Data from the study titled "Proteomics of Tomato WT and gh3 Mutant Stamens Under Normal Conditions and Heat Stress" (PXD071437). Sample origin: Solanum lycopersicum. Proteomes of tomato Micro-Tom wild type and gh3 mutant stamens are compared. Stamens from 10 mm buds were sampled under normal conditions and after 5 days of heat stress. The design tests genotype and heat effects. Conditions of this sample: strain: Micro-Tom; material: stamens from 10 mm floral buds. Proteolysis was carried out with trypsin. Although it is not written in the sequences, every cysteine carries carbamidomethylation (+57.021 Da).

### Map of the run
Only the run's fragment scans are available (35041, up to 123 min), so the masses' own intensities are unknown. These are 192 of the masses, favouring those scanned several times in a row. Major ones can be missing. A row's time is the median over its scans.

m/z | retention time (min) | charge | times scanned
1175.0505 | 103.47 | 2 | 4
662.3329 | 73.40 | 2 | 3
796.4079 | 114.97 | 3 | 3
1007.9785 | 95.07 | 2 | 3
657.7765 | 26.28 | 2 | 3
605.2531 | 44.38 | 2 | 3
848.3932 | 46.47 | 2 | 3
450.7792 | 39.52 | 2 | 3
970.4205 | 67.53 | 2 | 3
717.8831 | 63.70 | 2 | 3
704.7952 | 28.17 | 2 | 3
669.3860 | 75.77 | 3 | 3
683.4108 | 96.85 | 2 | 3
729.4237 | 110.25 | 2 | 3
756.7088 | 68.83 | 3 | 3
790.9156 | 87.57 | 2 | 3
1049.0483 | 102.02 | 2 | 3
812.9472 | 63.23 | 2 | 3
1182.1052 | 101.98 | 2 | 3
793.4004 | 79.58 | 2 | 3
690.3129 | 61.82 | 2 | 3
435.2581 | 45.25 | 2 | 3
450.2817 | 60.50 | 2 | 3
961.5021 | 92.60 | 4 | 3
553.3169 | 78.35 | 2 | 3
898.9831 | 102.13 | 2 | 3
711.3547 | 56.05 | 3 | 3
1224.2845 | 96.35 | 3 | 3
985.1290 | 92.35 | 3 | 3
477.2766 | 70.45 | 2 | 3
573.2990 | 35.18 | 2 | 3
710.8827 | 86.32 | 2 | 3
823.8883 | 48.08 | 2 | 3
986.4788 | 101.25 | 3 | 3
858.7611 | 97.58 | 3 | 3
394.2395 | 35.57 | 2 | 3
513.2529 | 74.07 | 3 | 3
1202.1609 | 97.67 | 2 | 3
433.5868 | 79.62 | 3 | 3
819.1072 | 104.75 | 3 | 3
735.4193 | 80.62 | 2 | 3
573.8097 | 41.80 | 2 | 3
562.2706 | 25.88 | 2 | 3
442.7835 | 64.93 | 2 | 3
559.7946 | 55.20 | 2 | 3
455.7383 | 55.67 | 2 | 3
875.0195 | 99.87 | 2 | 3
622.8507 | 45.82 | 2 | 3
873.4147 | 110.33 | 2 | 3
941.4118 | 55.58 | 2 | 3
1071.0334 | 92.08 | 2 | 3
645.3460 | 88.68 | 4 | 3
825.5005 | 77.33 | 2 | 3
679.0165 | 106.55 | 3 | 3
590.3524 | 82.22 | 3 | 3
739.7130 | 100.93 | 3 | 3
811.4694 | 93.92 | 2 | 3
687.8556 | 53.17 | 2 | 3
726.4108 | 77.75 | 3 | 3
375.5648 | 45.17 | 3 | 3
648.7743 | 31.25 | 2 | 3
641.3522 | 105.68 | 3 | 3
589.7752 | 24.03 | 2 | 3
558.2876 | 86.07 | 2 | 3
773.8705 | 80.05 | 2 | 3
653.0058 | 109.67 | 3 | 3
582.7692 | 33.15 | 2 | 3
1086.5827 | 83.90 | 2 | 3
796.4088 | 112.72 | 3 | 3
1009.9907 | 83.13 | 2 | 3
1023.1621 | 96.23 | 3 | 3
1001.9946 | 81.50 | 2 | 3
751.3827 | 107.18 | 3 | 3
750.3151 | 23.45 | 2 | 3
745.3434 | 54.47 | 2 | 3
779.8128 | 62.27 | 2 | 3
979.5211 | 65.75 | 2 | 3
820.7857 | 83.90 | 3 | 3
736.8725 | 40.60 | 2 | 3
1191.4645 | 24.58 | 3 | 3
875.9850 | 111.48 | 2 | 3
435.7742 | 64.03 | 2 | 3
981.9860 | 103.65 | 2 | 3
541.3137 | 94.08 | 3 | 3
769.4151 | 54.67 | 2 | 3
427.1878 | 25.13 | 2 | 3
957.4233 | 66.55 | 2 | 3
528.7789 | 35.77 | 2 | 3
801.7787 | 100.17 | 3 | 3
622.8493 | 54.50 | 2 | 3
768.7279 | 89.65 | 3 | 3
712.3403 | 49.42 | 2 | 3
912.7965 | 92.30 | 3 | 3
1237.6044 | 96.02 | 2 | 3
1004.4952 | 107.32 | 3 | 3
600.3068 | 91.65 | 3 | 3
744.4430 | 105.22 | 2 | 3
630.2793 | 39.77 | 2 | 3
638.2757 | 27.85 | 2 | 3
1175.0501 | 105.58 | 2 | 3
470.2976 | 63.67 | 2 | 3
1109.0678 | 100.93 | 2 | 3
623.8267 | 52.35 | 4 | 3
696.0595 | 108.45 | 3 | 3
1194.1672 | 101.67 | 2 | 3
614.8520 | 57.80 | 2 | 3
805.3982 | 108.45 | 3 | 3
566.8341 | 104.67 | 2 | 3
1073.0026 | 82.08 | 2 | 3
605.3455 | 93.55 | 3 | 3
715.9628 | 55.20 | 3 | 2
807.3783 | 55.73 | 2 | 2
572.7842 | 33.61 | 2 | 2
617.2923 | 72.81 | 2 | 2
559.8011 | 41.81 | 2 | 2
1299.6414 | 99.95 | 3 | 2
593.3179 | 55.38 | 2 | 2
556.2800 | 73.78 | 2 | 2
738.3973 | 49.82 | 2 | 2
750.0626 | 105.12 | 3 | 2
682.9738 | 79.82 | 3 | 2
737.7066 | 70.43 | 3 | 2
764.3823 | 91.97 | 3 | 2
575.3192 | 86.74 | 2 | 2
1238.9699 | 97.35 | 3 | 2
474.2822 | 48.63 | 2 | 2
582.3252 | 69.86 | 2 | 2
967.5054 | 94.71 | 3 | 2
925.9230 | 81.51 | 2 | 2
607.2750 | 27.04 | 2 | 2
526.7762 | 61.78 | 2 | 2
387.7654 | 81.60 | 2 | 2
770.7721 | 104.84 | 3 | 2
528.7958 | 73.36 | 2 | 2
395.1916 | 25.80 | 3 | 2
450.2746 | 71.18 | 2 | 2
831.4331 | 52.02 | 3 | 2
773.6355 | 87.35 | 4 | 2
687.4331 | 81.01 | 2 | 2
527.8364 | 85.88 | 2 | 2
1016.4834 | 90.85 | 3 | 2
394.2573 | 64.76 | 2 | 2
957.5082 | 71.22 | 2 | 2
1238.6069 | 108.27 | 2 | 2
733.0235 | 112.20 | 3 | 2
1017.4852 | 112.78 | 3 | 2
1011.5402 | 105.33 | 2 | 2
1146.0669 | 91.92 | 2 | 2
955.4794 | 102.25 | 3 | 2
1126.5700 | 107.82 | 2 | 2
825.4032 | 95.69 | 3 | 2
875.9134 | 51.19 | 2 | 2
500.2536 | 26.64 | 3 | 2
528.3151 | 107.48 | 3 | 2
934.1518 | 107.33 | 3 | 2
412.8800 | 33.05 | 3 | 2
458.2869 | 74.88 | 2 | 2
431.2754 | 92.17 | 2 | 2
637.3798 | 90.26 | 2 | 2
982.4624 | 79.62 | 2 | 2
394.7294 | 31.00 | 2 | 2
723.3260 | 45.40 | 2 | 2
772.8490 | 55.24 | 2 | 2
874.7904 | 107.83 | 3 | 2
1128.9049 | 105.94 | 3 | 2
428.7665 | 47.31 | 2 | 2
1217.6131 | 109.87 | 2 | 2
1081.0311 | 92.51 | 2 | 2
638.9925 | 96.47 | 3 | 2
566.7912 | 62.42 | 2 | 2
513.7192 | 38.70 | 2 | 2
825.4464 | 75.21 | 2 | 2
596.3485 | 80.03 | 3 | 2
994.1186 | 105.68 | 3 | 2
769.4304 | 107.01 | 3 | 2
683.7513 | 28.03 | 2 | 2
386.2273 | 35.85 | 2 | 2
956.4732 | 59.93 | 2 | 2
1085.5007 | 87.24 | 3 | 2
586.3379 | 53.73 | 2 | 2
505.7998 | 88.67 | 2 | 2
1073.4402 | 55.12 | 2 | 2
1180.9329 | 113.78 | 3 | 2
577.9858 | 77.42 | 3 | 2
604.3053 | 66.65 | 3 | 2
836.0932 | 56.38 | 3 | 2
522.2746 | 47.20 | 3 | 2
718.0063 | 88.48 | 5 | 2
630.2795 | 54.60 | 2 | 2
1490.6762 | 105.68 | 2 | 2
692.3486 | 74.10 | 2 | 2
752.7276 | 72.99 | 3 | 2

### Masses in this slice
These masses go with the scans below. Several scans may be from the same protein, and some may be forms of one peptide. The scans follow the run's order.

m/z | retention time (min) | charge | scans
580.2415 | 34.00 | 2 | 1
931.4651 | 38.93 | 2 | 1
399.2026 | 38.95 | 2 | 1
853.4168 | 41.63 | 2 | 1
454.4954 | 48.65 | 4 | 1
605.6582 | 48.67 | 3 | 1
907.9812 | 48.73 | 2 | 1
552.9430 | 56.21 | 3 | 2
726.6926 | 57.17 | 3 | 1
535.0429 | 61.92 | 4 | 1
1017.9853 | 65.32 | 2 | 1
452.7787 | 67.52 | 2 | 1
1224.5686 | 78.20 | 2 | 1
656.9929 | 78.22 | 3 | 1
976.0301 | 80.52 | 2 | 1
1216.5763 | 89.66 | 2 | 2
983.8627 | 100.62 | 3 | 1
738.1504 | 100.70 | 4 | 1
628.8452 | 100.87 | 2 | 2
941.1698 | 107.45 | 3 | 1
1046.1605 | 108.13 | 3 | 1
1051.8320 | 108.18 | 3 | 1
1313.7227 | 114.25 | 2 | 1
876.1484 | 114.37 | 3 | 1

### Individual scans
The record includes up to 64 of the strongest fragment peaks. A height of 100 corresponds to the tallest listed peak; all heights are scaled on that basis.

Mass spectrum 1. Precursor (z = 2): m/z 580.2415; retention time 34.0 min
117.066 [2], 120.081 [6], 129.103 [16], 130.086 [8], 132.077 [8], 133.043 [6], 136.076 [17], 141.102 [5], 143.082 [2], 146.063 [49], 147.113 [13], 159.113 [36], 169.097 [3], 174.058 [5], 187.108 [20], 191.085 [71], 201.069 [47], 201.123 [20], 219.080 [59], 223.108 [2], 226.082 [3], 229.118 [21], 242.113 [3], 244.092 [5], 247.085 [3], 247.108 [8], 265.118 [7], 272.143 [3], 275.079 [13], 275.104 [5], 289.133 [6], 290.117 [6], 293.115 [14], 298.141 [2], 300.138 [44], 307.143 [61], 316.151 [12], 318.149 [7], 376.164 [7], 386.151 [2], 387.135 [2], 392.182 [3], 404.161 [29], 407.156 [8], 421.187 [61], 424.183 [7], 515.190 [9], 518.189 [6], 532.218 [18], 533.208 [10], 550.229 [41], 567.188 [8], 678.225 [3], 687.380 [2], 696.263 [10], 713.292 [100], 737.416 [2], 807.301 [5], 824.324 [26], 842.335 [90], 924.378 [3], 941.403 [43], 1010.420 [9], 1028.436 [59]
Best candidate: MSVEYENCK [firm]
Protein: RuBisCO large subunit-binding protein subunit beta, chloroplastic (LOC101253117, A0A3Q7ECG0)
Annotation: 129.103 = y1-H2O; 130.086 = y1-NH3; 133.043 = imm C(cam); 136.076 = imm Y; 147.113 = y1; 159.113 = internal-SV-CO; 169.097 = internal-SV-H2O; 187.108 = internal-SV; 191.085 = a2; 201.069 = b2-H2O; 201.123 = internal-VE-CO; 219.080 = b2; 226.082 = internal-EN-H2O; 229.118 = internal-VE; 244.092 = internal-EN; 247.085 = internal-NC-CO; 265.118 = internal-EY-CO; 275.079 = internal-NC; 275.104 = internal-EY-H2O; 289.133 = y2-H2O; 290.117 = y2-NH3; 293.115 = internal-EY; 298.141 = internal-SVE-H2O; 300.138 = b3-H2O; 307.143 = y2; 316.151 = internal-SVE; 318.149 = b3; 392.182 = internal-VEY; 404.161 = y3-NH3; 407.156 = internal-YEN; 421.187 = y3; 532.218 = y4-H2O; 533.208 = y4-NH3; 550.229 = y4; 567.188 = internal-YENC; 696.263 = y5-NH3; 713.292 = y5; 824.324 = y6-H2O; 842.335 = y6; 924.378 = y7-NH3; 941.403 = y7; 1010.420 = y8-H2O; 1028.436 = y8

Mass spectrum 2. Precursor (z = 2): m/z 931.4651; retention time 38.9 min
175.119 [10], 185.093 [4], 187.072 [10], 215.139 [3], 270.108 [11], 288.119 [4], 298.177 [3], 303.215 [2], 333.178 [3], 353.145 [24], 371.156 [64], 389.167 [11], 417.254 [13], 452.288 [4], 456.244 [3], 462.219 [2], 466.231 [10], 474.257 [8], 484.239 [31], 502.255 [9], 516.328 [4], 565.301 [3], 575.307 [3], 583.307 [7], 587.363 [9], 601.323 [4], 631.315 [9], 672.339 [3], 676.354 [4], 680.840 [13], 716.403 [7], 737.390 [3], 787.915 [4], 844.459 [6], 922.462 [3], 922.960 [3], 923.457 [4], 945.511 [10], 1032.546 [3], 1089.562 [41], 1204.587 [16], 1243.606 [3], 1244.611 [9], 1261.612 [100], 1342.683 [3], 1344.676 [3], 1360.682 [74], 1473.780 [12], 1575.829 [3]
Best candidate: DATTIVGDGSTQEAVNKR [firm]
Protein: RuBisCO large subunit-binding protein subunit beta, chloroplastic (LOC101253117, A0A3Q7ECG0)
Annotation: 175.119 = y1; 187.072 = b2; 215.139 = internal-TI; 270.108 = b3-H2O; 288.119 = b3; 303.215 = y2; 371.156 = b4-H2O; 389.167 = b4; 417.254 = y3; 474.257 = a5; 484.239 = b5-H2O; 502.255 = b5; 516.328 = y4; 583.307 = b6-H2O; 587.363 = y5; 601.323 = b6; 631.315 = y12^2; 672.339 = y13-NH3^2; 680.840 = y13^2; 716.403 = y6; 737.390 = y14^2; 787.915 = y15^2; 844.459 = y7; 922.462 = precursor-H2O^2; 922.960 = precursor-NH3^2; 923.457 = precursor-NH3^2 M+1; 945.511 = y8; 1032.546 = y9; 1089.562 = y10; 1204.587 = y11; 1243.606 = y12-H2O; 1244.611 = y12-NH3; 1261.612 = y12; 1342.683 = y13-H2O; 1360.682 = y13; 1473.780 = y14

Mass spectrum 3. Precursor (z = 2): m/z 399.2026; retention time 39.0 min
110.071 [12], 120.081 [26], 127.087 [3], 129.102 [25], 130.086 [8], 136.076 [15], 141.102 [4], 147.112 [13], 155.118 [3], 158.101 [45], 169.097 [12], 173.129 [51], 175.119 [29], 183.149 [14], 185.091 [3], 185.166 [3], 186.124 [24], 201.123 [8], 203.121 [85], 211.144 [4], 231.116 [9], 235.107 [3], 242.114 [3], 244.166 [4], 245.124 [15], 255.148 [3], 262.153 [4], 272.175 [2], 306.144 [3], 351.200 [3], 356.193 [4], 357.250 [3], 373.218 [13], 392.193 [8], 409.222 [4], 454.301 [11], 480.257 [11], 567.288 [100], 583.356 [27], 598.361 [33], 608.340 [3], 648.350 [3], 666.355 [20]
Best candidate: MVSAFSR [firm]
Protein: Peptidase M1 alanyl aminopeptidase C-terminal domain-containing protein (A0A3Q7HW79)
Annotation: 120.081 = imm F; 175.119 = y1; 203.121 = a2; 231.116 = b2; 235.107 = internal-FS; 245.124 = y2-NH3; 262.153 = y2; 306.144 = internal-SAF; 392.193 = y3-NH3; 409.222 = y3; 480.257 = y4; 567.288 = y5; 648.350 = y6-H2O; 666.355 = y6

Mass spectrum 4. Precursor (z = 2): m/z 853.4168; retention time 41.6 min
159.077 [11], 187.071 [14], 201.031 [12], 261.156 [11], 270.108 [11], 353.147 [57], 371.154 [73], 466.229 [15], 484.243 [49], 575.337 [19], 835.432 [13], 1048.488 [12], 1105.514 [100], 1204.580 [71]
Relative to scan 2, this peptide measures about 156.10 Da lighter. Recurring here: scan 2's b2. Moved by the same mass: that scan's y3 to 261.156 (y2 here), y11 to 1048.488 (y10 here), y12 to 1105.514 (y11 here), y13 to 1204.580 (y12 here).
Best candidate: DATTIVGDGSTQEAVNK [good]
Protein: RuBisCO large subunit-binding protein subunit beta, chloroplastic (LOC101253117, A0A3Q7ECG0)
Annotation: 159.077 = a2; 187.071 = b2; 261.156 = y2; 270.108 = b3-H2O; 371.154 = b4-H2O; 484.243 = b5-H2O; 1048.488 = y10; 1105.514 = y11; 1204.580 = y12

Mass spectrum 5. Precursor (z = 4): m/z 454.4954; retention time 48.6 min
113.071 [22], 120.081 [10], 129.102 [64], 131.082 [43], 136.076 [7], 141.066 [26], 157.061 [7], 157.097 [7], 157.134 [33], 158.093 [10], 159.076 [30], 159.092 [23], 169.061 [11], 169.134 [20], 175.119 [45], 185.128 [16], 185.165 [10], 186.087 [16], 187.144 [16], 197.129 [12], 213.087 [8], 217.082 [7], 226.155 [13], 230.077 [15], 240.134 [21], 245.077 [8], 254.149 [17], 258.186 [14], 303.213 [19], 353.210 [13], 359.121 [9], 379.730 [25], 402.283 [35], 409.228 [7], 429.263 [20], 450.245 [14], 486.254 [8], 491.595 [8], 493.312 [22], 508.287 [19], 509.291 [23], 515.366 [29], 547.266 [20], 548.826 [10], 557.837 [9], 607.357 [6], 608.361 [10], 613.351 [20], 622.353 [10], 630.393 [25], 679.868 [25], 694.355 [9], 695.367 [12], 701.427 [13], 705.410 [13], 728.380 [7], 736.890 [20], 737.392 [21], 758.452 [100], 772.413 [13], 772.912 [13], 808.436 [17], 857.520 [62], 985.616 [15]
Best candidate: GTLANDEEKVGADIVKR [firm]
Protein: RuBisCO large subunit-binding protein subunit beta, chloroplastic (LOC101253117, A0A3Q7ECG0)
Annotation: 129.102 = internal-VG-CO; 131.082 = a2; 141.066 = b2-H2O; 157.097 = internal-VG; 157.134 = internal-LA-CO; 158.093 = y1-NH3; 159.076 = b2; 175.119 = y1; 185.128 = internal-LA; 186.087 = internal-AN; 217.082 = internal-DE-CO; 230.077 = internal-ND; 245.077 = internal-DE; 254.149 = b3-H2O; 258.186 = y4^2; 303.213 = y2; 359.121 = internal-NDE; 379.730 = y7^2; 402.283 = y3; 429.263 = y8^2; 486.254 = internal-EEKV; 491.595 = y13^3; 493.312 = y9^2; 515.366 = y4; 548.826 = y10-H2O^2; 557.837 = y10^2; 613.351 = y11-H2O^2; 622.353 = y11^2; 630.393 = y5; 679.868 = y12^2; 701.427 = y6; 728.380 = y13-NH3^2; 736.890 = y13^2; 737.392 = y13^2 M+1; 758.452 = y7; 772.413 = y14^2; 772.912 = y14^2 M+1; 857.520 = y8; 985.616 = y9

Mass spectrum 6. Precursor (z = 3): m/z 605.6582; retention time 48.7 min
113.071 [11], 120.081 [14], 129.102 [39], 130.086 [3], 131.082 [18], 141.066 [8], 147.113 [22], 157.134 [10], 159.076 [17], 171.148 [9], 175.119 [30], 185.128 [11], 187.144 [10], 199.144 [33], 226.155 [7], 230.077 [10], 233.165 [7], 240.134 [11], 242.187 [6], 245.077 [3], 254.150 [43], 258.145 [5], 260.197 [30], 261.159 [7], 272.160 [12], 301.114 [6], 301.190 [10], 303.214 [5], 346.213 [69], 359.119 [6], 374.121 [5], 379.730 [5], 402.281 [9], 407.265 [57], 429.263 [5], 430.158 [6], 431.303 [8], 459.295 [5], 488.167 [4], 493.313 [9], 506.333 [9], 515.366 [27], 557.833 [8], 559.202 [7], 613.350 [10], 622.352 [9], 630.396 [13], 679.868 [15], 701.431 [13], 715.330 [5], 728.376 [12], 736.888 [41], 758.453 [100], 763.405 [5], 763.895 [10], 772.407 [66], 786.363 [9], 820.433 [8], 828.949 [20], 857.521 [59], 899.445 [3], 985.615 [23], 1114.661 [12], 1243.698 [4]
The same neutral mass as scan 5, in a different charge state and at about the same time. Recurring here: scan 5's y8^2, y9, y9^2, y10^2, y11^2, y12^2, y13^2 and y14^2.
Best candidate: GTLANDEEKVGADIVKR [firm]
Protein: RuBisCO large subunit-binding protein subunit beta, chloroplastic (LOC101253117, A0A3Q7ECG0)
Annotation: 131.082 = a2; 141.066 = b2-H2O; 157.134 = internal-LA-CO; 159.076 = b2; 175.119 = y1; 185.128 = internal-LA; 230.077 = internal-ND; 240.134 = internal-EK-H2O; 245.077 = internal-DE; 254.150 = b3-H2O; 258.145 = internal-EK; 272.160 = b3; 301.114 = internal-AND; 303.214 = y2; 359.119 = internal-NDE; 374.121 = internal-DEE; 379.730 = y7^2; 402.281 = y3; 429.263 = y8^2; 430.158 = internal-ANDE; 493.313 = y9^2; 515.366 = y4; 557.833 = y10^2; 613.350 = y11-H2O^2; 622.352 = y11^2; 630.396 = y5; 679.868 = y12^2; 701.431 = y6; 728.376 = y13-NH3^2; 736.888 = y13^2; 758.453 = y7; 763.405 = y14-H2O^2; 763.895 = y14-NH3^2; 772.407 = y14^2; 820.433 = y15-NH3^2; 828.949 = y15^2; 857.521 = y8; 985.615 = y9; 1114.661 = y10; 1243.698 = y11

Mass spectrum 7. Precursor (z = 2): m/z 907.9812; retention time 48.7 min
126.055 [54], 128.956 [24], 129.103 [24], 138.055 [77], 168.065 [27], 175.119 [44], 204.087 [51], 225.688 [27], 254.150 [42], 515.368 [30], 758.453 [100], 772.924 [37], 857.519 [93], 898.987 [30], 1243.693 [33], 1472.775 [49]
Same neutral mass as scan 5, at another charge and at about the same time. Recurring here: scan 5's y1, y4, y7 and y8.
Best candidate: GTLANDEEKVGADIVKR [good]
Protein: RuBisCO large subunit-binding protein subunit beta, chloroplastic (LOC101253117, A0A3Q7ECG0)
Annotation: 175.119 = y1; 254.150 = b3-H2O; 515.368 = y4; 758.453 = y7; 857.519 = y8; 898.987 = precursor-H2O^2; 1243.693 = y11; 1472.775 = y13

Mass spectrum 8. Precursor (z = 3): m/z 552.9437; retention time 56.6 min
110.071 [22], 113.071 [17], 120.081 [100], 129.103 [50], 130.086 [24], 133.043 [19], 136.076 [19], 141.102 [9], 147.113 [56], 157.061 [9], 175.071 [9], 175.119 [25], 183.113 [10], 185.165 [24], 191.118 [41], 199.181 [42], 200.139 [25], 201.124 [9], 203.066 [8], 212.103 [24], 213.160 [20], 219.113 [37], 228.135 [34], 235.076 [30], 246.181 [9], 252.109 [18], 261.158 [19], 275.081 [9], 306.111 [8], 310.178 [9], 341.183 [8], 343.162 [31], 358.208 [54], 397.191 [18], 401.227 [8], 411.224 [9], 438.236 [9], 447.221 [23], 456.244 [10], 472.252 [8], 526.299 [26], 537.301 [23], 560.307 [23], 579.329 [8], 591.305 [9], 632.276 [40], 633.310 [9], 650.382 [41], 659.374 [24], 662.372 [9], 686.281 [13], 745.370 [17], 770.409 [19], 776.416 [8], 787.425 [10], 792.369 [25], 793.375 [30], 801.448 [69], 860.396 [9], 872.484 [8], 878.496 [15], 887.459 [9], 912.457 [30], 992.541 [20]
Best candidate: LLNHTAFDLCNPNK [firm]
Protein: Peptidase M1 alanyl aminopeptidase C-terminal domain-containing protein (A0A3Q7HW79)
Annotation: 110.071 = imm H; 120.081 = imm F; 129.103 = y1-H2O; 130.086 = y1-NH3; 133.043 = imm C(cam); 147.113 = y1; 199.181 = a2; 261.158 = y2; 341.183 = y3-NH3; 358.208 = y3; 447.221 = internal-AFDL; 472.252 = y4; 579.329 = b5; 632.276 = y5; 745.370 = y6; 860.396 = y7; 912.457 = b8

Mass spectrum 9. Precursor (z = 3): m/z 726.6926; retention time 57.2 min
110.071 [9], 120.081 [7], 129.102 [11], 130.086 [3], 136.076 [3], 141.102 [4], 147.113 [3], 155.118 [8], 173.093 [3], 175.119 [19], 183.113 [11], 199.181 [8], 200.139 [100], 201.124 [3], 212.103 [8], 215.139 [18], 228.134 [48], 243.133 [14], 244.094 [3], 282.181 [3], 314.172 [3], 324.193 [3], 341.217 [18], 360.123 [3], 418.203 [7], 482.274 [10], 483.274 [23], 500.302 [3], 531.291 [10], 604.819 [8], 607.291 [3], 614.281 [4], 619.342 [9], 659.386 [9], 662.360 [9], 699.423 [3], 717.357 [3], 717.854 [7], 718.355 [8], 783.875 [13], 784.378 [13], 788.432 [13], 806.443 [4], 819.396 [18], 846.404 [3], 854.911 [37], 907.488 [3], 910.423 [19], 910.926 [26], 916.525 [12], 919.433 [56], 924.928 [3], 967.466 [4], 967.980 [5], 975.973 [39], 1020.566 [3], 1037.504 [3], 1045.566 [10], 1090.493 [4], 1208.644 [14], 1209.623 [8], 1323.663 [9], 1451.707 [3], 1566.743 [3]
Best candidate: NLIEAADQDYEKEKLNER [firm]
Protein: RuBisCO large subunit-binding protein subunit beta, chloroplastic (LOC101253117, A0A3Q7ECG0)
Annotation: 136.076 = imm Y; 175.119 = y1; 200.139 = a2; 215.139 = internal-IE-CO; 228.134 = b2; 243.133 = internal-IE; 244.094 = internal-DQ; 314.172 = internal-IEA; 324.193 = b3-NH3; 341.217 = b3; 418.203 = y3; 531.291 = y4; 604.819 = y9^2; 659.386 = y5; 717.357 = y11-H2O^2; 717.854 = y11-NH3^2; 718.355 = y11-NH3^2 M+1; 783.875 = y12^2; 784.378 = y12^2 M+1; 788.432 = y6; 819.396 = y13^2; 846.404 = y14-NH3^2; 854.911 = y14^2; 910.423 = y15-H2O^2; 910.926 = y15-NH3^2; 916.525 = y7; 919.433 = y15^2; 967.466 = y16-NH3^2; 975.973 = y16^2; 1045.566 = y8; 1208.644 = y9; 1323.663 = y10; 1451.707 = y11; 1566.743 = y12

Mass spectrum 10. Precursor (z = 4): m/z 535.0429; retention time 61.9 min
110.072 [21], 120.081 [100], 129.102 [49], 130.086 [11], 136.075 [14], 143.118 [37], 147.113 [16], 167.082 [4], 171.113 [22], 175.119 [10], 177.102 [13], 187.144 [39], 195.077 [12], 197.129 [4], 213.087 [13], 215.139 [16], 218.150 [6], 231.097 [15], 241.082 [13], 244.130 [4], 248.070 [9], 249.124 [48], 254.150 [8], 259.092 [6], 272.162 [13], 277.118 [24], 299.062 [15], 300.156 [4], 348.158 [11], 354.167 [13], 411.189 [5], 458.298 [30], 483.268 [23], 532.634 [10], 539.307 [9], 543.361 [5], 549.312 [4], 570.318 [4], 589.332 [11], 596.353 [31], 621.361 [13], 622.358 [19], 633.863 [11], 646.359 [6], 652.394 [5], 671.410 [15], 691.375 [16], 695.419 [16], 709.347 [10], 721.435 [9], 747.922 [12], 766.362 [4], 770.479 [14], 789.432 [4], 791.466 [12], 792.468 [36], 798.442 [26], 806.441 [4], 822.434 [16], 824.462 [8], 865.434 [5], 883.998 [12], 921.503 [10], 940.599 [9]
Best candidate: EELGLTLDKADKEVLGHAAK [firm]
Protein: RuBisCO large subunit-binding protein subunit beta, chloroplastic (LOC101253117, A0A3Q7ECG0)
Annotation: 110.072 = imm H; 129.102 = y1-H2O; 130.086 = y1-NH3; 147.113 = y1; 218.150 = y2; 231.097 = a2; 241.082 = b2-H2O; 259.092 = b2; 272.162 = y3-NH3; 300.156 = internal-ELG; 354.167 = b3-H2O; 411.189 = b4-H2O; 483.268 = y5; 532.634 = y15^3; 589.332 = y17^3; 596.353 = y6; 633.863 = y12^2; 691.375 = y13^2; 695.419 = y7; 747.922 = y14^2; 789.432 = y15-H2O^2; 798.442 = y15^2; 824.462 = y8

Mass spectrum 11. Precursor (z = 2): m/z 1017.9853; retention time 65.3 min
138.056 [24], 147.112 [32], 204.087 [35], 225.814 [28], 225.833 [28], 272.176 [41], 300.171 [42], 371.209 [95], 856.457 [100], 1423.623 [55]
Best candidate: WLALQAM[+15.9949]SDM[+15.9949]PGNVENVK [good]
Protein: Peptidase M1 alanyl aminopeptidase C-terminal domain-containing protein (A0A3Q7HW79)
Annotation: 147.112 = y1; 272.176 = a2; 300.171 = b2; 371.209 = b3; 856.457 = y8; 1423.623 = y13

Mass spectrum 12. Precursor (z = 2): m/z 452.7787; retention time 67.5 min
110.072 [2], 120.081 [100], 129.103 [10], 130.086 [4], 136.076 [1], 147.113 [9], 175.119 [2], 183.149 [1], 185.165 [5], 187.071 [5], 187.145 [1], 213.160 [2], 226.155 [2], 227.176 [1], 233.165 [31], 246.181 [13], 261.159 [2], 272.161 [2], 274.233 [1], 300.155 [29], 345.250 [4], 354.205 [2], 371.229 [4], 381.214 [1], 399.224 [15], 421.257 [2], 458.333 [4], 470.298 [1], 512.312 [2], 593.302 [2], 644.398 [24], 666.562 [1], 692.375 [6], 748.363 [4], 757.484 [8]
Best candidate: FLGELVVK [firm]
Protein: Peptidase M1 alanyl aminopeptidase C-terminal domain-containing protein (A0A3Q7HW79)
Annotation: 120.081 = imm F; 129.103 = y1-H2O; 130.086 = y1-NH3; 147.113 = y1; 185.165 = internal-LV-CO; 187.071 = internal-GE; 213.160 = internal-LV; 233.165 = a2; 246.181 = y2; 261.159 = b2; 300.155 = internal-LGE; 345.250 = y3; 399.224 = internal-GELV; 458.333 = y4; 644.398 = y6; 757.484 = y7

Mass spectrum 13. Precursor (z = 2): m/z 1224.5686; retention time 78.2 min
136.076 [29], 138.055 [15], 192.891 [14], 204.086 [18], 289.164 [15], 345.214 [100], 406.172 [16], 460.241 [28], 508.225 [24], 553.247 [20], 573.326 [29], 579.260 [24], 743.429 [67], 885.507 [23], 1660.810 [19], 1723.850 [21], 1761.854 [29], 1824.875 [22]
Best candidate: FGYNAATGNYEDLM[+15.9949]AAGIIDPTK [good]
Protein: RuBisCO large subunit-binding protein subunit beta, chloroplastic (LOC101253117, A0A3Q7ECG0)
Annotation: 136.076 = imm Y; 345.214 = y3; 406.172 = internal-GYNA; 460.241 = y4; 553.247 = b5; 573.326 = y5; 743.429 = y7; 885.507 = y9; 1824.875 = y17

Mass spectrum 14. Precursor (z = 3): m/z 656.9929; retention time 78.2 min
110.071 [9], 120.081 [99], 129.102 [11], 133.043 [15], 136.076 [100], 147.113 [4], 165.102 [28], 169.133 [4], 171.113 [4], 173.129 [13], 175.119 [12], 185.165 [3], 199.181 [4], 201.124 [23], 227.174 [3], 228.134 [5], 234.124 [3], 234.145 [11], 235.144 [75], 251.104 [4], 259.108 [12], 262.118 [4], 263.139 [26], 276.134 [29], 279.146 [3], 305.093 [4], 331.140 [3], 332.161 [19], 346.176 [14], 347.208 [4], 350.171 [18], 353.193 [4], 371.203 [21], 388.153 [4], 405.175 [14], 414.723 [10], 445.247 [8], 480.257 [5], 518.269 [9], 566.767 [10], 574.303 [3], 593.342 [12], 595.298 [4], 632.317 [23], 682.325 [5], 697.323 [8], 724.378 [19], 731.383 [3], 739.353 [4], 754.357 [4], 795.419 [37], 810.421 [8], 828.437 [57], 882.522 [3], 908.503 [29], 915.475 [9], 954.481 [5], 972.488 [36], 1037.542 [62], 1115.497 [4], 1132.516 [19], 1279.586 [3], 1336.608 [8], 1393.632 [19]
Best candidate: VYSLIGGFCGSPVNFHSK [firm]
Protein: Peptidase M1 alanyl aminopeptidase C-terminal domain-containing protein (A0A3Q7HW79)
Annotation: 110.071 = imm H; 120.081 = imm F; 129.102 = y1-H2O; 133.043 = imm C(cam); 136.076 = imm Y; 147.113 = y1; 171.113 = internal-IG; 173.129 = internal-SL-CO; 199.181 = internal-LI-CO; 201.124 = internal-SL; 227.174 = internal-LI; 228.134 = internal-IGG; 234.124 = internal-NF-CO; 234.145 = y2; 235.144 = a2; 251.104 = internal-YS; 262.118 = internal-NF; 263.139 = b2; 305.093 = internal-CGS; 332.161 = b3-H2O; 350.171 = b3; 353.193 = y3-H2O; 371.203 = y3; 414.723 = y7^2; 445.247 = b4-H2O; 518.269 = y4; 566.767 = y10^2; 595.298 = internal-PVNFH; 632.317 = y5; 697.323 = y13^2; 731.383 = y6; 810.421 = y7-H2O; 828.437 = y7; 915.475 = y8; 954.481 = y9-H2O; 972.488 = y9; 1115.497 = y10-NH3; 1132.516 = y10; 1279.586 = y11; 1336.608 = y12; 1393.632 = y13
Probably co-isolated: FQELAMLYAAR [z=2] - 175.119 = y1; 276.134 = b2; 405.175 = b3; 480.257 = y4; 593.342 = y5; 724.378 = y6; 795.419 = y7; 908.503 = y8; 1037.542 = y9

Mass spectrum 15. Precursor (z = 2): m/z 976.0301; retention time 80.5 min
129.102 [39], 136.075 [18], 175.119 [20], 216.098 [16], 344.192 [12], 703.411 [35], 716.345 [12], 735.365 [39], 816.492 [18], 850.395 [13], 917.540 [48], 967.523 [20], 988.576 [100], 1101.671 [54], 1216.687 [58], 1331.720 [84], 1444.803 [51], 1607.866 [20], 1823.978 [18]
Best candidate: KSQYLDDIATLTGGTVIR [firm]
Protein: RuBisCO large subunit-binding protein subunit beta, chloroplastic (LOC101253117, A0A3Q7ECG0)
Annotation: 136.075 = imm Y; 175.119 = y1; 216.098 = internal-SQ; 344.192 = b3; 703.411 = y7; 735.365 = b6; 816.492 = y8; 850.395 = b7; 917.540 = y9; 967.523 = precursor-NH3^2; 988.576 = y10; 1101.671 = y11; 1216.687 = y12; 1331.720 = y13; 1444.803 = y14; 1607.866 = y15

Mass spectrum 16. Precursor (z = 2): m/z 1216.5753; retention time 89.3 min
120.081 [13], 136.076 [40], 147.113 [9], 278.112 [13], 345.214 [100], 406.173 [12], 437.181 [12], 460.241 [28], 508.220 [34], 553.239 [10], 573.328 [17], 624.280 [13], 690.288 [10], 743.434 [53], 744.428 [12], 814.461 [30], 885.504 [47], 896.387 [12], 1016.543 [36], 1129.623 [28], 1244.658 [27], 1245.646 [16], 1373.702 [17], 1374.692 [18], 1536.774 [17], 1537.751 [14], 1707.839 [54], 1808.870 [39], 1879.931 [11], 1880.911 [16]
Compared with scan 13, this peptide measures about 15.99 Da lighter. The peaks in common include scan 13's b5, y3, y4, y5, y7 and y9. Moved by the same mass: scan 13's y17 to 1808.870.
Best candidate: FGYNAATGNYEDLMAAGIIDPTK [firm]
Protein: RuBisCO large subunit-binding protein subunit beta, chloroplastic (LOC101253117, A0A3Q7ECG0)
Annotation: 120.081 = imm F; 136.076 = imm Y; 147.113 = y1; 278.112 = internal-YN; 345.214 = y3; 406.173 = internal-GYNA; 460.241 = y4; 553.239 = b5; 573.328 = y5; 624.280 = b6; 743.434 = y7; 814.461 = y8; 885.504 = y9; 896.387 = b9; 1016.543 = y10; 1129.623 = y11; 1244.658 = y12; 1373.702 = y13; 1536.774 = y14; 1707.839 = y16; 1808.870 = y17; 1879.931 = y18

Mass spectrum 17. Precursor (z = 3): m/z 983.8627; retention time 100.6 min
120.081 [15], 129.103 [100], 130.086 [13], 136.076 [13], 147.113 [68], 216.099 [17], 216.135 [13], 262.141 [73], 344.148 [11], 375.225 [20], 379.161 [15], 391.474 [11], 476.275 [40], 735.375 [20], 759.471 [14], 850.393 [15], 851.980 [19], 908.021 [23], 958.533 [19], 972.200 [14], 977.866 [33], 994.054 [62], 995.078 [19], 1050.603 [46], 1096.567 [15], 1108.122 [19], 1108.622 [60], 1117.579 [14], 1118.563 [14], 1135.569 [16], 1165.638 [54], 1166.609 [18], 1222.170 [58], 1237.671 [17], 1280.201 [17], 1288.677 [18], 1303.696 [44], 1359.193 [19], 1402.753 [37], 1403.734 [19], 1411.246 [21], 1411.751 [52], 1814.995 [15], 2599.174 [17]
Against scan 15, the neutral mass is about 998.52 Da heavier. Recurring here: that scan's b6 and b7. Moved by the same mass: scan 15's y8 to 1814.995 (y17 here).
Best candidate: KSQYLDDIATLTGGTVIREELGLTLDK [firm]
Protein: RuBisCO large subunit-binding protein subunit beta, chloroplastic (LOC101253117, A0A3Q7ECG0)
Annotation: 129.103 = y1-H2O; 130.086 = y1-NH3; 136.076 = imm Y; 147.113 = y1; 216.099 = internal-SQ; 216.135 = b2; 262.141 = y2; 344.148 = internal-LDD; 375.225 = y3; 379.161 = internal-SQY; 476.275 = y4; 735.375 = b6; 759.471 = y7; 850.393 = b7; 908.021 = y17^2; 958.533 = y18^2; 977.866 = precursor-H2O^3; 994.054 = y19^2; 1050.603 = y20^2; 1108.122 = y21^2; 1135.569 = b10; 1165.638 = y22^2; 1222.170 = y23^2; 1237.671 = b23^2; 1303.696 = y24^2; 1359.193 = y25-NH3^2; 1402.753 = y26-NH3^2; 1411.246 = y26^2; 1411.751 = y26^2 M+1; 1814.995 = y17

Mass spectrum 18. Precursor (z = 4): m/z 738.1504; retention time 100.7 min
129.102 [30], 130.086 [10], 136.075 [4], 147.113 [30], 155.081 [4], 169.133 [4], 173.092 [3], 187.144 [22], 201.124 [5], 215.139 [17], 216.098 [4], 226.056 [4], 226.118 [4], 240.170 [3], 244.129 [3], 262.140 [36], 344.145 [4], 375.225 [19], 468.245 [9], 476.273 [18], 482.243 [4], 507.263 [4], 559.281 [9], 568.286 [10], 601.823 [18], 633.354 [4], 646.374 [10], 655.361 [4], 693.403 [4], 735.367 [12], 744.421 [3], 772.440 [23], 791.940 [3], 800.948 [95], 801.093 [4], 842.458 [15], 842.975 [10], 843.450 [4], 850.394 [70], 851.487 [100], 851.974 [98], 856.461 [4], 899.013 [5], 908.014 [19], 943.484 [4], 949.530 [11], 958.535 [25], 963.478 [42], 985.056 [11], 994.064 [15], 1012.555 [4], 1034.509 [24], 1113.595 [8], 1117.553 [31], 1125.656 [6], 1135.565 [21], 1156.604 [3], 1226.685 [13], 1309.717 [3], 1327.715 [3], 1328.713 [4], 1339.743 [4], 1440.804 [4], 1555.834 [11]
The same neutral mass as scan 17, at another charge and at about the same time. Shared peaks include that scan's b10, y1, y2, y3, y4, y17^2, y18^2 and y19^2.
Best candidate: KSQYLDDIATLTGGTVIREELGLTLDK [firm]
Protein: RuBisCO large subunit-binding protein subunit beta, chloroplastic (LOC101253117, A0A3Q7ECG0)
Annotation: 129.102 = y1-H2O; 130.086 = y1-NH3; 136.075 = imm Y; 147.113 = y1; 155.081 = internal-AT-H2O; 173.092 = internal-AT; 187.144 = internal-TL-CO; 201.124 = internal-TV; 215.139 = internal-TL; 216.098 = internal-SQ; 244.129 = y2-H2O; 262.140 = y2; 344.145 = internal-LDD; 375.225 = y3; 476.273 = y4; 482.243 = b8^2; 507.263 = b4; 559.281 = b10-H2O^2; 568.286 = b10^2; 646.374 = y6; 693.403 = y12^2; 735.367 = b6; 772.440 = y14^2; 791.940 = y15-H2O^2; 800.948 = y15^2; 842.458 = y16-H2O^2; 850.394 = b7; 899.013 = y17-H2O^2; 908.014 = y17^2; 949.530 = y18-H2O^2; 958.535 = y18^2; 963.478 = b8; 985.056 = y19-H2O^2; 994.064 = y19^2; 1034.509 = b9; 1117.553 = b10-H2O; 1135.565 = b10

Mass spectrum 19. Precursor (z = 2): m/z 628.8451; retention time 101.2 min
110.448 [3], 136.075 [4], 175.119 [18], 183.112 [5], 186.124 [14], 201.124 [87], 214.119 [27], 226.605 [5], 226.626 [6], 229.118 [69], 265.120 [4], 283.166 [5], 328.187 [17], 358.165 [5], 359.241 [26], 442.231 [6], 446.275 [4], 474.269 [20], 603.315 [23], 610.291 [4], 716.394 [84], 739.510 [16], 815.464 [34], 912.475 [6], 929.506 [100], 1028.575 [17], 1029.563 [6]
Best candidate: DLVNVLEDAIR [firm]
Protein: RuBisCO large subunit-binding protein subunit beta, chloroplastic (LOC101253117, A0A3Q7ECG0)
Annotation: 175.119 = y1; 186.124 = internal-VN-CO; 201.124 = a2; 214.119 = internal-VN; 229.118 = b2; 328.187 = b3; 358.165 = internal-LED; 359.241 = y3; 442.231 = b4; 474.269 = y4; 603.315 = y5; 716.394 = y6; 815.464 = y7; 912.475 = y8-NH3; 929.506 = y8; 1028.575 = y9

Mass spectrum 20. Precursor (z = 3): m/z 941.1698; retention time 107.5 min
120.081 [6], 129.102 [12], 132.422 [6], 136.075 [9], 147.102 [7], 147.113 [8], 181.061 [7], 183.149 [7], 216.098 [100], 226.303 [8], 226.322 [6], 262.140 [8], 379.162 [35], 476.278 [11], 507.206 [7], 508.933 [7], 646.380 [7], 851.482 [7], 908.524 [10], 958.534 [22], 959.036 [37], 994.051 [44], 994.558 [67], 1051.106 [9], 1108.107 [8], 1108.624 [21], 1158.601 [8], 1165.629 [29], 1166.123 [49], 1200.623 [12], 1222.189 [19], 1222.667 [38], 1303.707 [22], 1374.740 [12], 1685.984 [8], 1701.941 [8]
Against scan 17, this peptide measures about 128.08 Da lighter. Shared peaks include that scan's y2, y4, y18^2, y19^2, y21^2, y22^2, y23^2 and y24^2.
Best candidate: SQYLDDIATLTGGTVIREELGLTLDK [good]
Protein: RuBisCO large subunit-binding protein subunit beta, chloroplastic (LOC101253117, A0A3Q7ECG0)
Annotation: 129.102 = y1-H2O; 136.075 = imm Y; 147.113 = y1; 216.098 = b2; 262.140 = y2; 379.162 = b3; 476.278 = y4; 507.206 = internal-YLDD; 646.380 = y6; 851.482 = y16^2; 958.534 = y18^2; 959.036 = y18^2 M+1; 994.051 = y19^2; 994.558 = y19^2 M+1; 1108.107 = y21^2; 1165.629 = y22^2; 1166.123 = y22^2 M+1; 1222.189 = y23^2; 1303.707 = y24^2; 1701.941 = y16

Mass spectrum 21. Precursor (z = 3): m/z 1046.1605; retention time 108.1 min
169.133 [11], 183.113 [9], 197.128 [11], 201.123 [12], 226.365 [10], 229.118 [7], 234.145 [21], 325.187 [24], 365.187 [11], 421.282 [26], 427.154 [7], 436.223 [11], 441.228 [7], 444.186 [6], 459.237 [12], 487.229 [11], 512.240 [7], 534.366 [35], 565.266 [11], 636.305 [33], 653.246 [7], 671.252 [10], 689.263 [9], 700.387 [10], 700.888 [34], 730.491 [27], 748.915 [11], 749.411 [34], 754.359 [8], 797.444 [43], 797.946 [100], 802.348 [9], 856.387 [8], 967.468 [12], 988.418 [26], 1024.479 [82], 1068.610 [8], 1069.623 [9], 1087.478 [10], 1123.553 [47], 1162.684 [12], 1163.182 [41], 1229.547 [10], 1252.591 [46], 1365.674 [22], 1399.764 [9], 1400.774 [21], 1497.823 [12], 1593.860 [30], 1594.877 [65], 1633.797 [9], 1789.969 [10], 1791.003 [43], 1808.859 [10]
Best candidate: EVEDSELADVAAVSAGNNLEVGSMIAEAMSK [firm]
Protein: RuBisCO large subunit-binding protein subunit beta, chloroplastic (LOC101253117, A0A3Q7ECG0)
Annotation: 201.123 = a2; 229.118 = b2; 234.145 = y2; 365.187 = y3; 436.223 = y4; 565.266 = y5; 636.305 = y6; 671.252 = b6-H2O; 689.263 = b6; 802.348 = b7; 967.468 = y9; 988.418 = b9; 1024.479 = y10; 1087.478 = b10; 1123.553 = y11; 1229.547 = b12; 1252.591 = y12; 1365.674 = y13; 1808.859 = y18

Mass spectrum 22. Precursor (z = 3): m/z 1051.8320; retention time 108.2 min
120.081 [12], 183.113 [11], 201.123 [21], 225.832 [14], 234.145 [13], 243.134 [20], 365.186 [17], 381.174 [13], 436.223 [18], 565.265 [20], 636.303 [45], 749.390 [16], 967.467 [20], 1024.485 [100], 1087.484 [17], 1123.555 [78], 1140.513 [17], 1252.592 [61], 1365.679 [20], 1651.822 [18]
Best candidate: EVEDSELADVAAVSAGNNLEVGSM[+15.9949]IAEAMSK via the M+1 peak [tentative]
Protein: RuBisCO large subunit-binding protein subunit beta, chloroplastic (LOC101253117, A0A3Q7ECG0), if the peptide is right
Annotation: 201.123 = a2; 234.145 = y2; 243.134 = internal-EL; 365.186 = y3; 436.223 = y4; 565.265 = y5; 636.303 = y6; 749.390 = y7; 1024.485 = y21-H2O^2; 1087.484 = b10; 1140.513 = b11-H2O

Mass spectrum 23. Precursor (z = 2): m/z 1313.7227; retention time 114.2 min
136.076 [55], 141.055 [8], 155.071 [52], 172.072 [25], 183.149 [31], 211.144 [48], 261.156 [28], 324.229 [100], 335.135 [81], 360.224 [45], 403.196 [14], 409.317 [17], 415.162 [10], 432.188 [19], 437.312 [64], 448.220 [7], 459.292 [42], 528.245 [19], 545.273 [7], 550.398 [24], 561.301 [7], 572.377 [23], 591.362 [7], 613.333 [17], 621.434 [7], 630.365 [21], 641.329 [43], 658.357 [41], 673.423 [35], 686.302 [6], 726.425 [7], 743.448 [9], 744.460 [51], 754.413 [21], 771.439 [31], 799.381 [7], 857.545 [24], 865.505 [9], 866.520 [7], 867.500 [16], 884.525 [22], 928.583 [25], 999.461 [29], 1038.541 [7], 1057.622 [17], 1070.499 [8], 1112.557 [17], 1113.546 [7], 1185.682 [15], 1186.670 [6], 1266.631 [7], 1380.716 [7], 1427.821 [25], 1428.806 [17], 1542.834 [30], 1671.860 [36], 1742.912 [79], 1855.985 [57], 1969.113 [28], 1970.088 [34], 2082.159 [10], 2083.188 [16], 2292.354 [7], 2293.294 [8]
Best candidate: NGYPILIIAEDIEQEALATLVVNK [firm]
Protein: RuBisCO large subunit-binding protein subunit beta, chloroplastic (LOC101253117, A0A3Q7ECG0)
Annotation: 136.076 = imm Y; 172.072 = b2; 183.149 = internal-PI-CO; 211.144 = internal-PI; 261.156 = y2; 324.229 = internal-PIL; 335.135 = b3; 360.224 = y3; 415.162 = b4-NH3; 432.188 = b4; 437.312 = internal-PILI; 459.292 = y4; 528.245 = b5-NH3; 545.273 = b5; 550.398 = internal-PILII; 572.377 = y5; 621.434 = internal-PILIIA; 630.365 = a6; 641.329 = b6-NH3; 658.357 = b6; 673.423 = y6; 743.448 = a7; 744.460 = y7; 754.413 = b7-NH3; 771.439 = b7; 857.545 = y8; 866.520 = b8-H2O; 867.500 = b8-NH3; 884.525 = b8; 928.583 = y9; 1057.622 = y10; 1185.682 = y11; 1427.821 = y13; 1542.834 = y14; 1742.912 = y16; 1855.985 = y17; 2082.159 = y19

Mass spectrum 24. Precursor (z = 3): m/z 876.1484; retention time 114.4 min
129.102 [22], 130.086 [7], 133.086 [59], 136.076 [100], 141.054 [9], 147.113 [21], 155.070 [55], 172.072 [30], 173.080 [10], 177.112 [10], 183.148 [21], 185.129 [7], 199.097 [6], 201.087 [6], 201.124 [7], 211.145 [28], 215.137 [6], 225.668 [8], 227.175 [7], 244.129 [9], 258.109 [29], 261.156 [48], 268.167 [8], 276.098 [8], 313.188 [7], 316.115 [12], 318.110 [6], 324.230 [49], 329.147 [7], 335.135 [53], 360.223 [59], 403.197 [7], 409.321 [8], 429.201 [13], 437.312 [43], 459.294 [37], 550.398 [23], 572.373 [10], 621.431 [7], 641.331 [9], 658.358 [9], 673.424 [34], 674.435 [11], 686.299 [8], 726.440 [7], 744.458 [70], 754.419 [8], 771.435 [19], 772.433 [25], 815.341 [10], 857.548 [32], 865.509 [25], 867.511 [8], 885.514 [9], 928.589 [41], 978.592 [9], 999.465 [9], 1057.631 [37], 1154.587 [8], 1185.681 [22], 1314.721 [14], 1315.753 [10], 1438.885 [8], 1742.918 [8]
The same neutral mass as scan 23, at another charge and at about the same time. Recurring here: scan 23's y5, y6, y7, y8, y9, y10, y11 and y16.
Best candidate: NGYPILIIAEDIEQEALATLVVNK [firm]
Protein: RuBisCO large subunit-binding protein subunit beta, chloroplastic (LOC101253117, A0A3Q7ECG0)
Annotation: 129.102 = y1-H2O; 130.086 = y1-NH3; 136.076 = imm Y; 147.113 = y1; 172.072 = b2; 183.148 = internal-PI-CO; 185.129 = internal-IA; 201.087 = internal-AE; 211.145 = internal-PI; 215.137 = internal-TL; 227.175 = internal-IL; 244.129 = y2-NH3; 258.109 = internal-EQ; 261.156 = y2; 313.188 = internal-VVN; 316.115 = internal-AED; 318.110 = b3-NH3; 324.230 = internal-PIL; 329.147 = internal-QEA; 335.135 = b3; 360.223 = y3; 429.201 = internal-IAED; 437.312 = internal-PILI; 459.294 = y4; 550.398 = internal-PILII; 572.373 = y5; 621.431 = internal-PILIIA; 641.331 = b6-NH3; 658.358 = b6; 673.424 = y6; 726.440 = y7-H2O; 744.458 = y7; 754.419 = b7-NH3; 771.435 = b7; 857.548 = y8; 867.511 = b8-NH3; 928.589 = y9; 1057.631 = y10; 1185.681 = y11; 1314.721 = y12; 1742.918 = y16

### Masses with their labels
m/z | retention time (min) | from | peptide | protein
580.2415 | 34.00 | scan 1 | MSVEYENCK | RuBisCO large subunit-binding protein subunit beta, chloroplastic (A0A3Q7ECG0)
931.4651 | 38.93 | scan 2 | DATTIVGDGSTQEAVNKR | RuBisCO large subunit-binding protein subunit beta, chloroplastic (A0A3Q7ECG0)
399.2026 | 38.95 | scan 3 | MVSAFSR | Peptidase M1 alanyl aminopeptidase C-terminal domain-containing protein (A0A3Q7HW79)
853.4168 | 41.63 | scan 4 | DATTIVGDGSTQEAVNK | RuBisCO large subunit-binding protein subunit beta, chloroplastic (A0A3Q7ECG0)
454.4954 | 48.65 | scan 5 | GTLANDEEKVGADIVKR | RuBisCO large subunit-binding protein subunit beta, chloroplastic (A0A3Q7ECG0)
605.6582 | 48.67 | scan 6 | GTLANDEEKVGADIVKR | RuBisCO large subunit-binding protein subunit beta, chloroplastic (A0A3Q7ECG0)
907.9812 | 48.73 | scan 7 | GTLANDEEKVGADIVKR | RuBisCO large subunit-binding protein subunit beta, chloroplastic (A0A3Q7ECG0)
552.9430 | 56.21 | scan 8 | LLNHTAFDLCNPNK | Peptidase M1 alanyl aminopeptidase C-terminal domain-containing protein (A0A3Q7HW79)
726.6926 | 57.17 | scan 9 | NLIEAADQDYEKEKLNER | RuBisCO large subunit-binding protein subunit beta, chloroplastic (A0A3Q7ECG0)
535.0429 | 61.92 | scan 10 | EELGLTLDKADKEVLGHAAK | RuBisCO large subunit-binding protein subunit beta, chloroplastic (A0A3Q7ECG0)
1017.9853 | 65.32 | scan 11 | WLALQAM[+15.9949]SDM[+15.9949]PGNVENVK | Peptidase M1 alanyl aminopeptidase C-terminal domain-containing protein (A0A3Q7HW79)
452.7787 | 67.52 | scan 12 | FLGELVVK | Peptidase M1 alanyl aminopeptidase C-terminal domain-containing protein (A0A3Q7HW79)
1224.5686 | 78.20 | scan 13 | FGYNAATGNYEDLM[+15.9949]AAGIIDPTK | RuBisCO large subunit-binding protein subunit beta, chloroplastic (A0A3Q7ECG0)
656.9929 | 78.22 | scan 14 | VYSLIGGFCGSPVNFHSK | Peptidase M1 alanyl aminopeptidase C-terminal domain-containing protein (A0A3Q7HW79)
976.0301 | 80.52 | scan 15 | KSQYLDDIATLTGGTVIR | RuBisCO large subunit-binding protein subunit beta, chloroplastic (A0A3Q7ECG0)
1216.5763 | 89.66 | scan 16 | FGYNAATGNYEDLMAAGIIDPTK | RuBisCO large subunit-binding protein subunit beta, chloroplastic (A0A3Q7ECG0)
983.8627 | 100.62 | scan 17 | KSQYLDDIATLTGGTVIREELGLTLDK | RuBisCO large subunit-binding protein subunit beta, chloroplastic (A0A3Q7ECG0)
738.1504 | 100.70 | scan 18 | KSQYLDDIATLTGGTVIREELGLTLDK | RuBisCO large subunit-binding protein subunit beta, chloroplastic (A0A3Q7ECG0)
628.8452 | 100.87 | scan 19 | DLVNVLEDAIR | RuBisCO large subunit-binding protein subunit beta, chloroplastic (A0A3Q7ECG0)
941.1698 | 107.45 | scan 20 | SQYLDDIATLTGGTVIREELGLTLDK | RuBisCO large subunit-binding protein subunit beta, chloroplastic (A0A3Q7ECG0)
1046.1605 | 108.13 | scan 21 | EVEDSELADVAAVSAGNNLEVGSMIAEAMSK | RuBisCO large subunit-binding protein subunit beta, chloroplastic (A0A3Q7ECG0)
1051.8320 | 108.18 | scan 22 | EVEDSELADVAAVSAGNNLEVGSM[+15.9949]IAEAMSK via the M+1 peak (uncertain) | RuBisCO large subunit-binding protein subunit beta, chloroplastic (A0A3Q7ECG0), if the peptide is right
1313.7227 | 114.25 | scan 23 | NGYPILIIAEDIEQEALATLVVNK | RuBisCO large subunit-binding protein subunit beta, chloroplastic (A0A3Q7ECG0)
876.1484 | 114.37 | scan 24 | NGYPILIIAEDIEQEALATLVVNK | RuBisCO large subunit-binding protein subunit beta, chloroplastic (A0A3Q7ECG0)

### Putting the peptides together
- Scans 1, 2, 4, 5, 6, 7, 9, 10, 13, 15, 16, 17, 18, 19, 20, 21, 23 and 24: 13 peptides of RuBisCO large subunit-binding protein subunit beta, chloroplastic (LOC101253117, A0A3Q7ECG0). These scans cover residues 191-221, 264-272, 285-319, 338-375, 381-398, 404-421, 484-500 and 532-554 of its 599 residues. Scan 22 may belong here too.
- Scans 3, 8, 11, 12 and 14: 5 peptides of Peptidase M1 alanyl aminopeptidase C-terminal domain-containing protein (A0A3Q7HW79). These scans cover residues 373-390, 392-423, 430-437 and 449-455 of its 494 residues.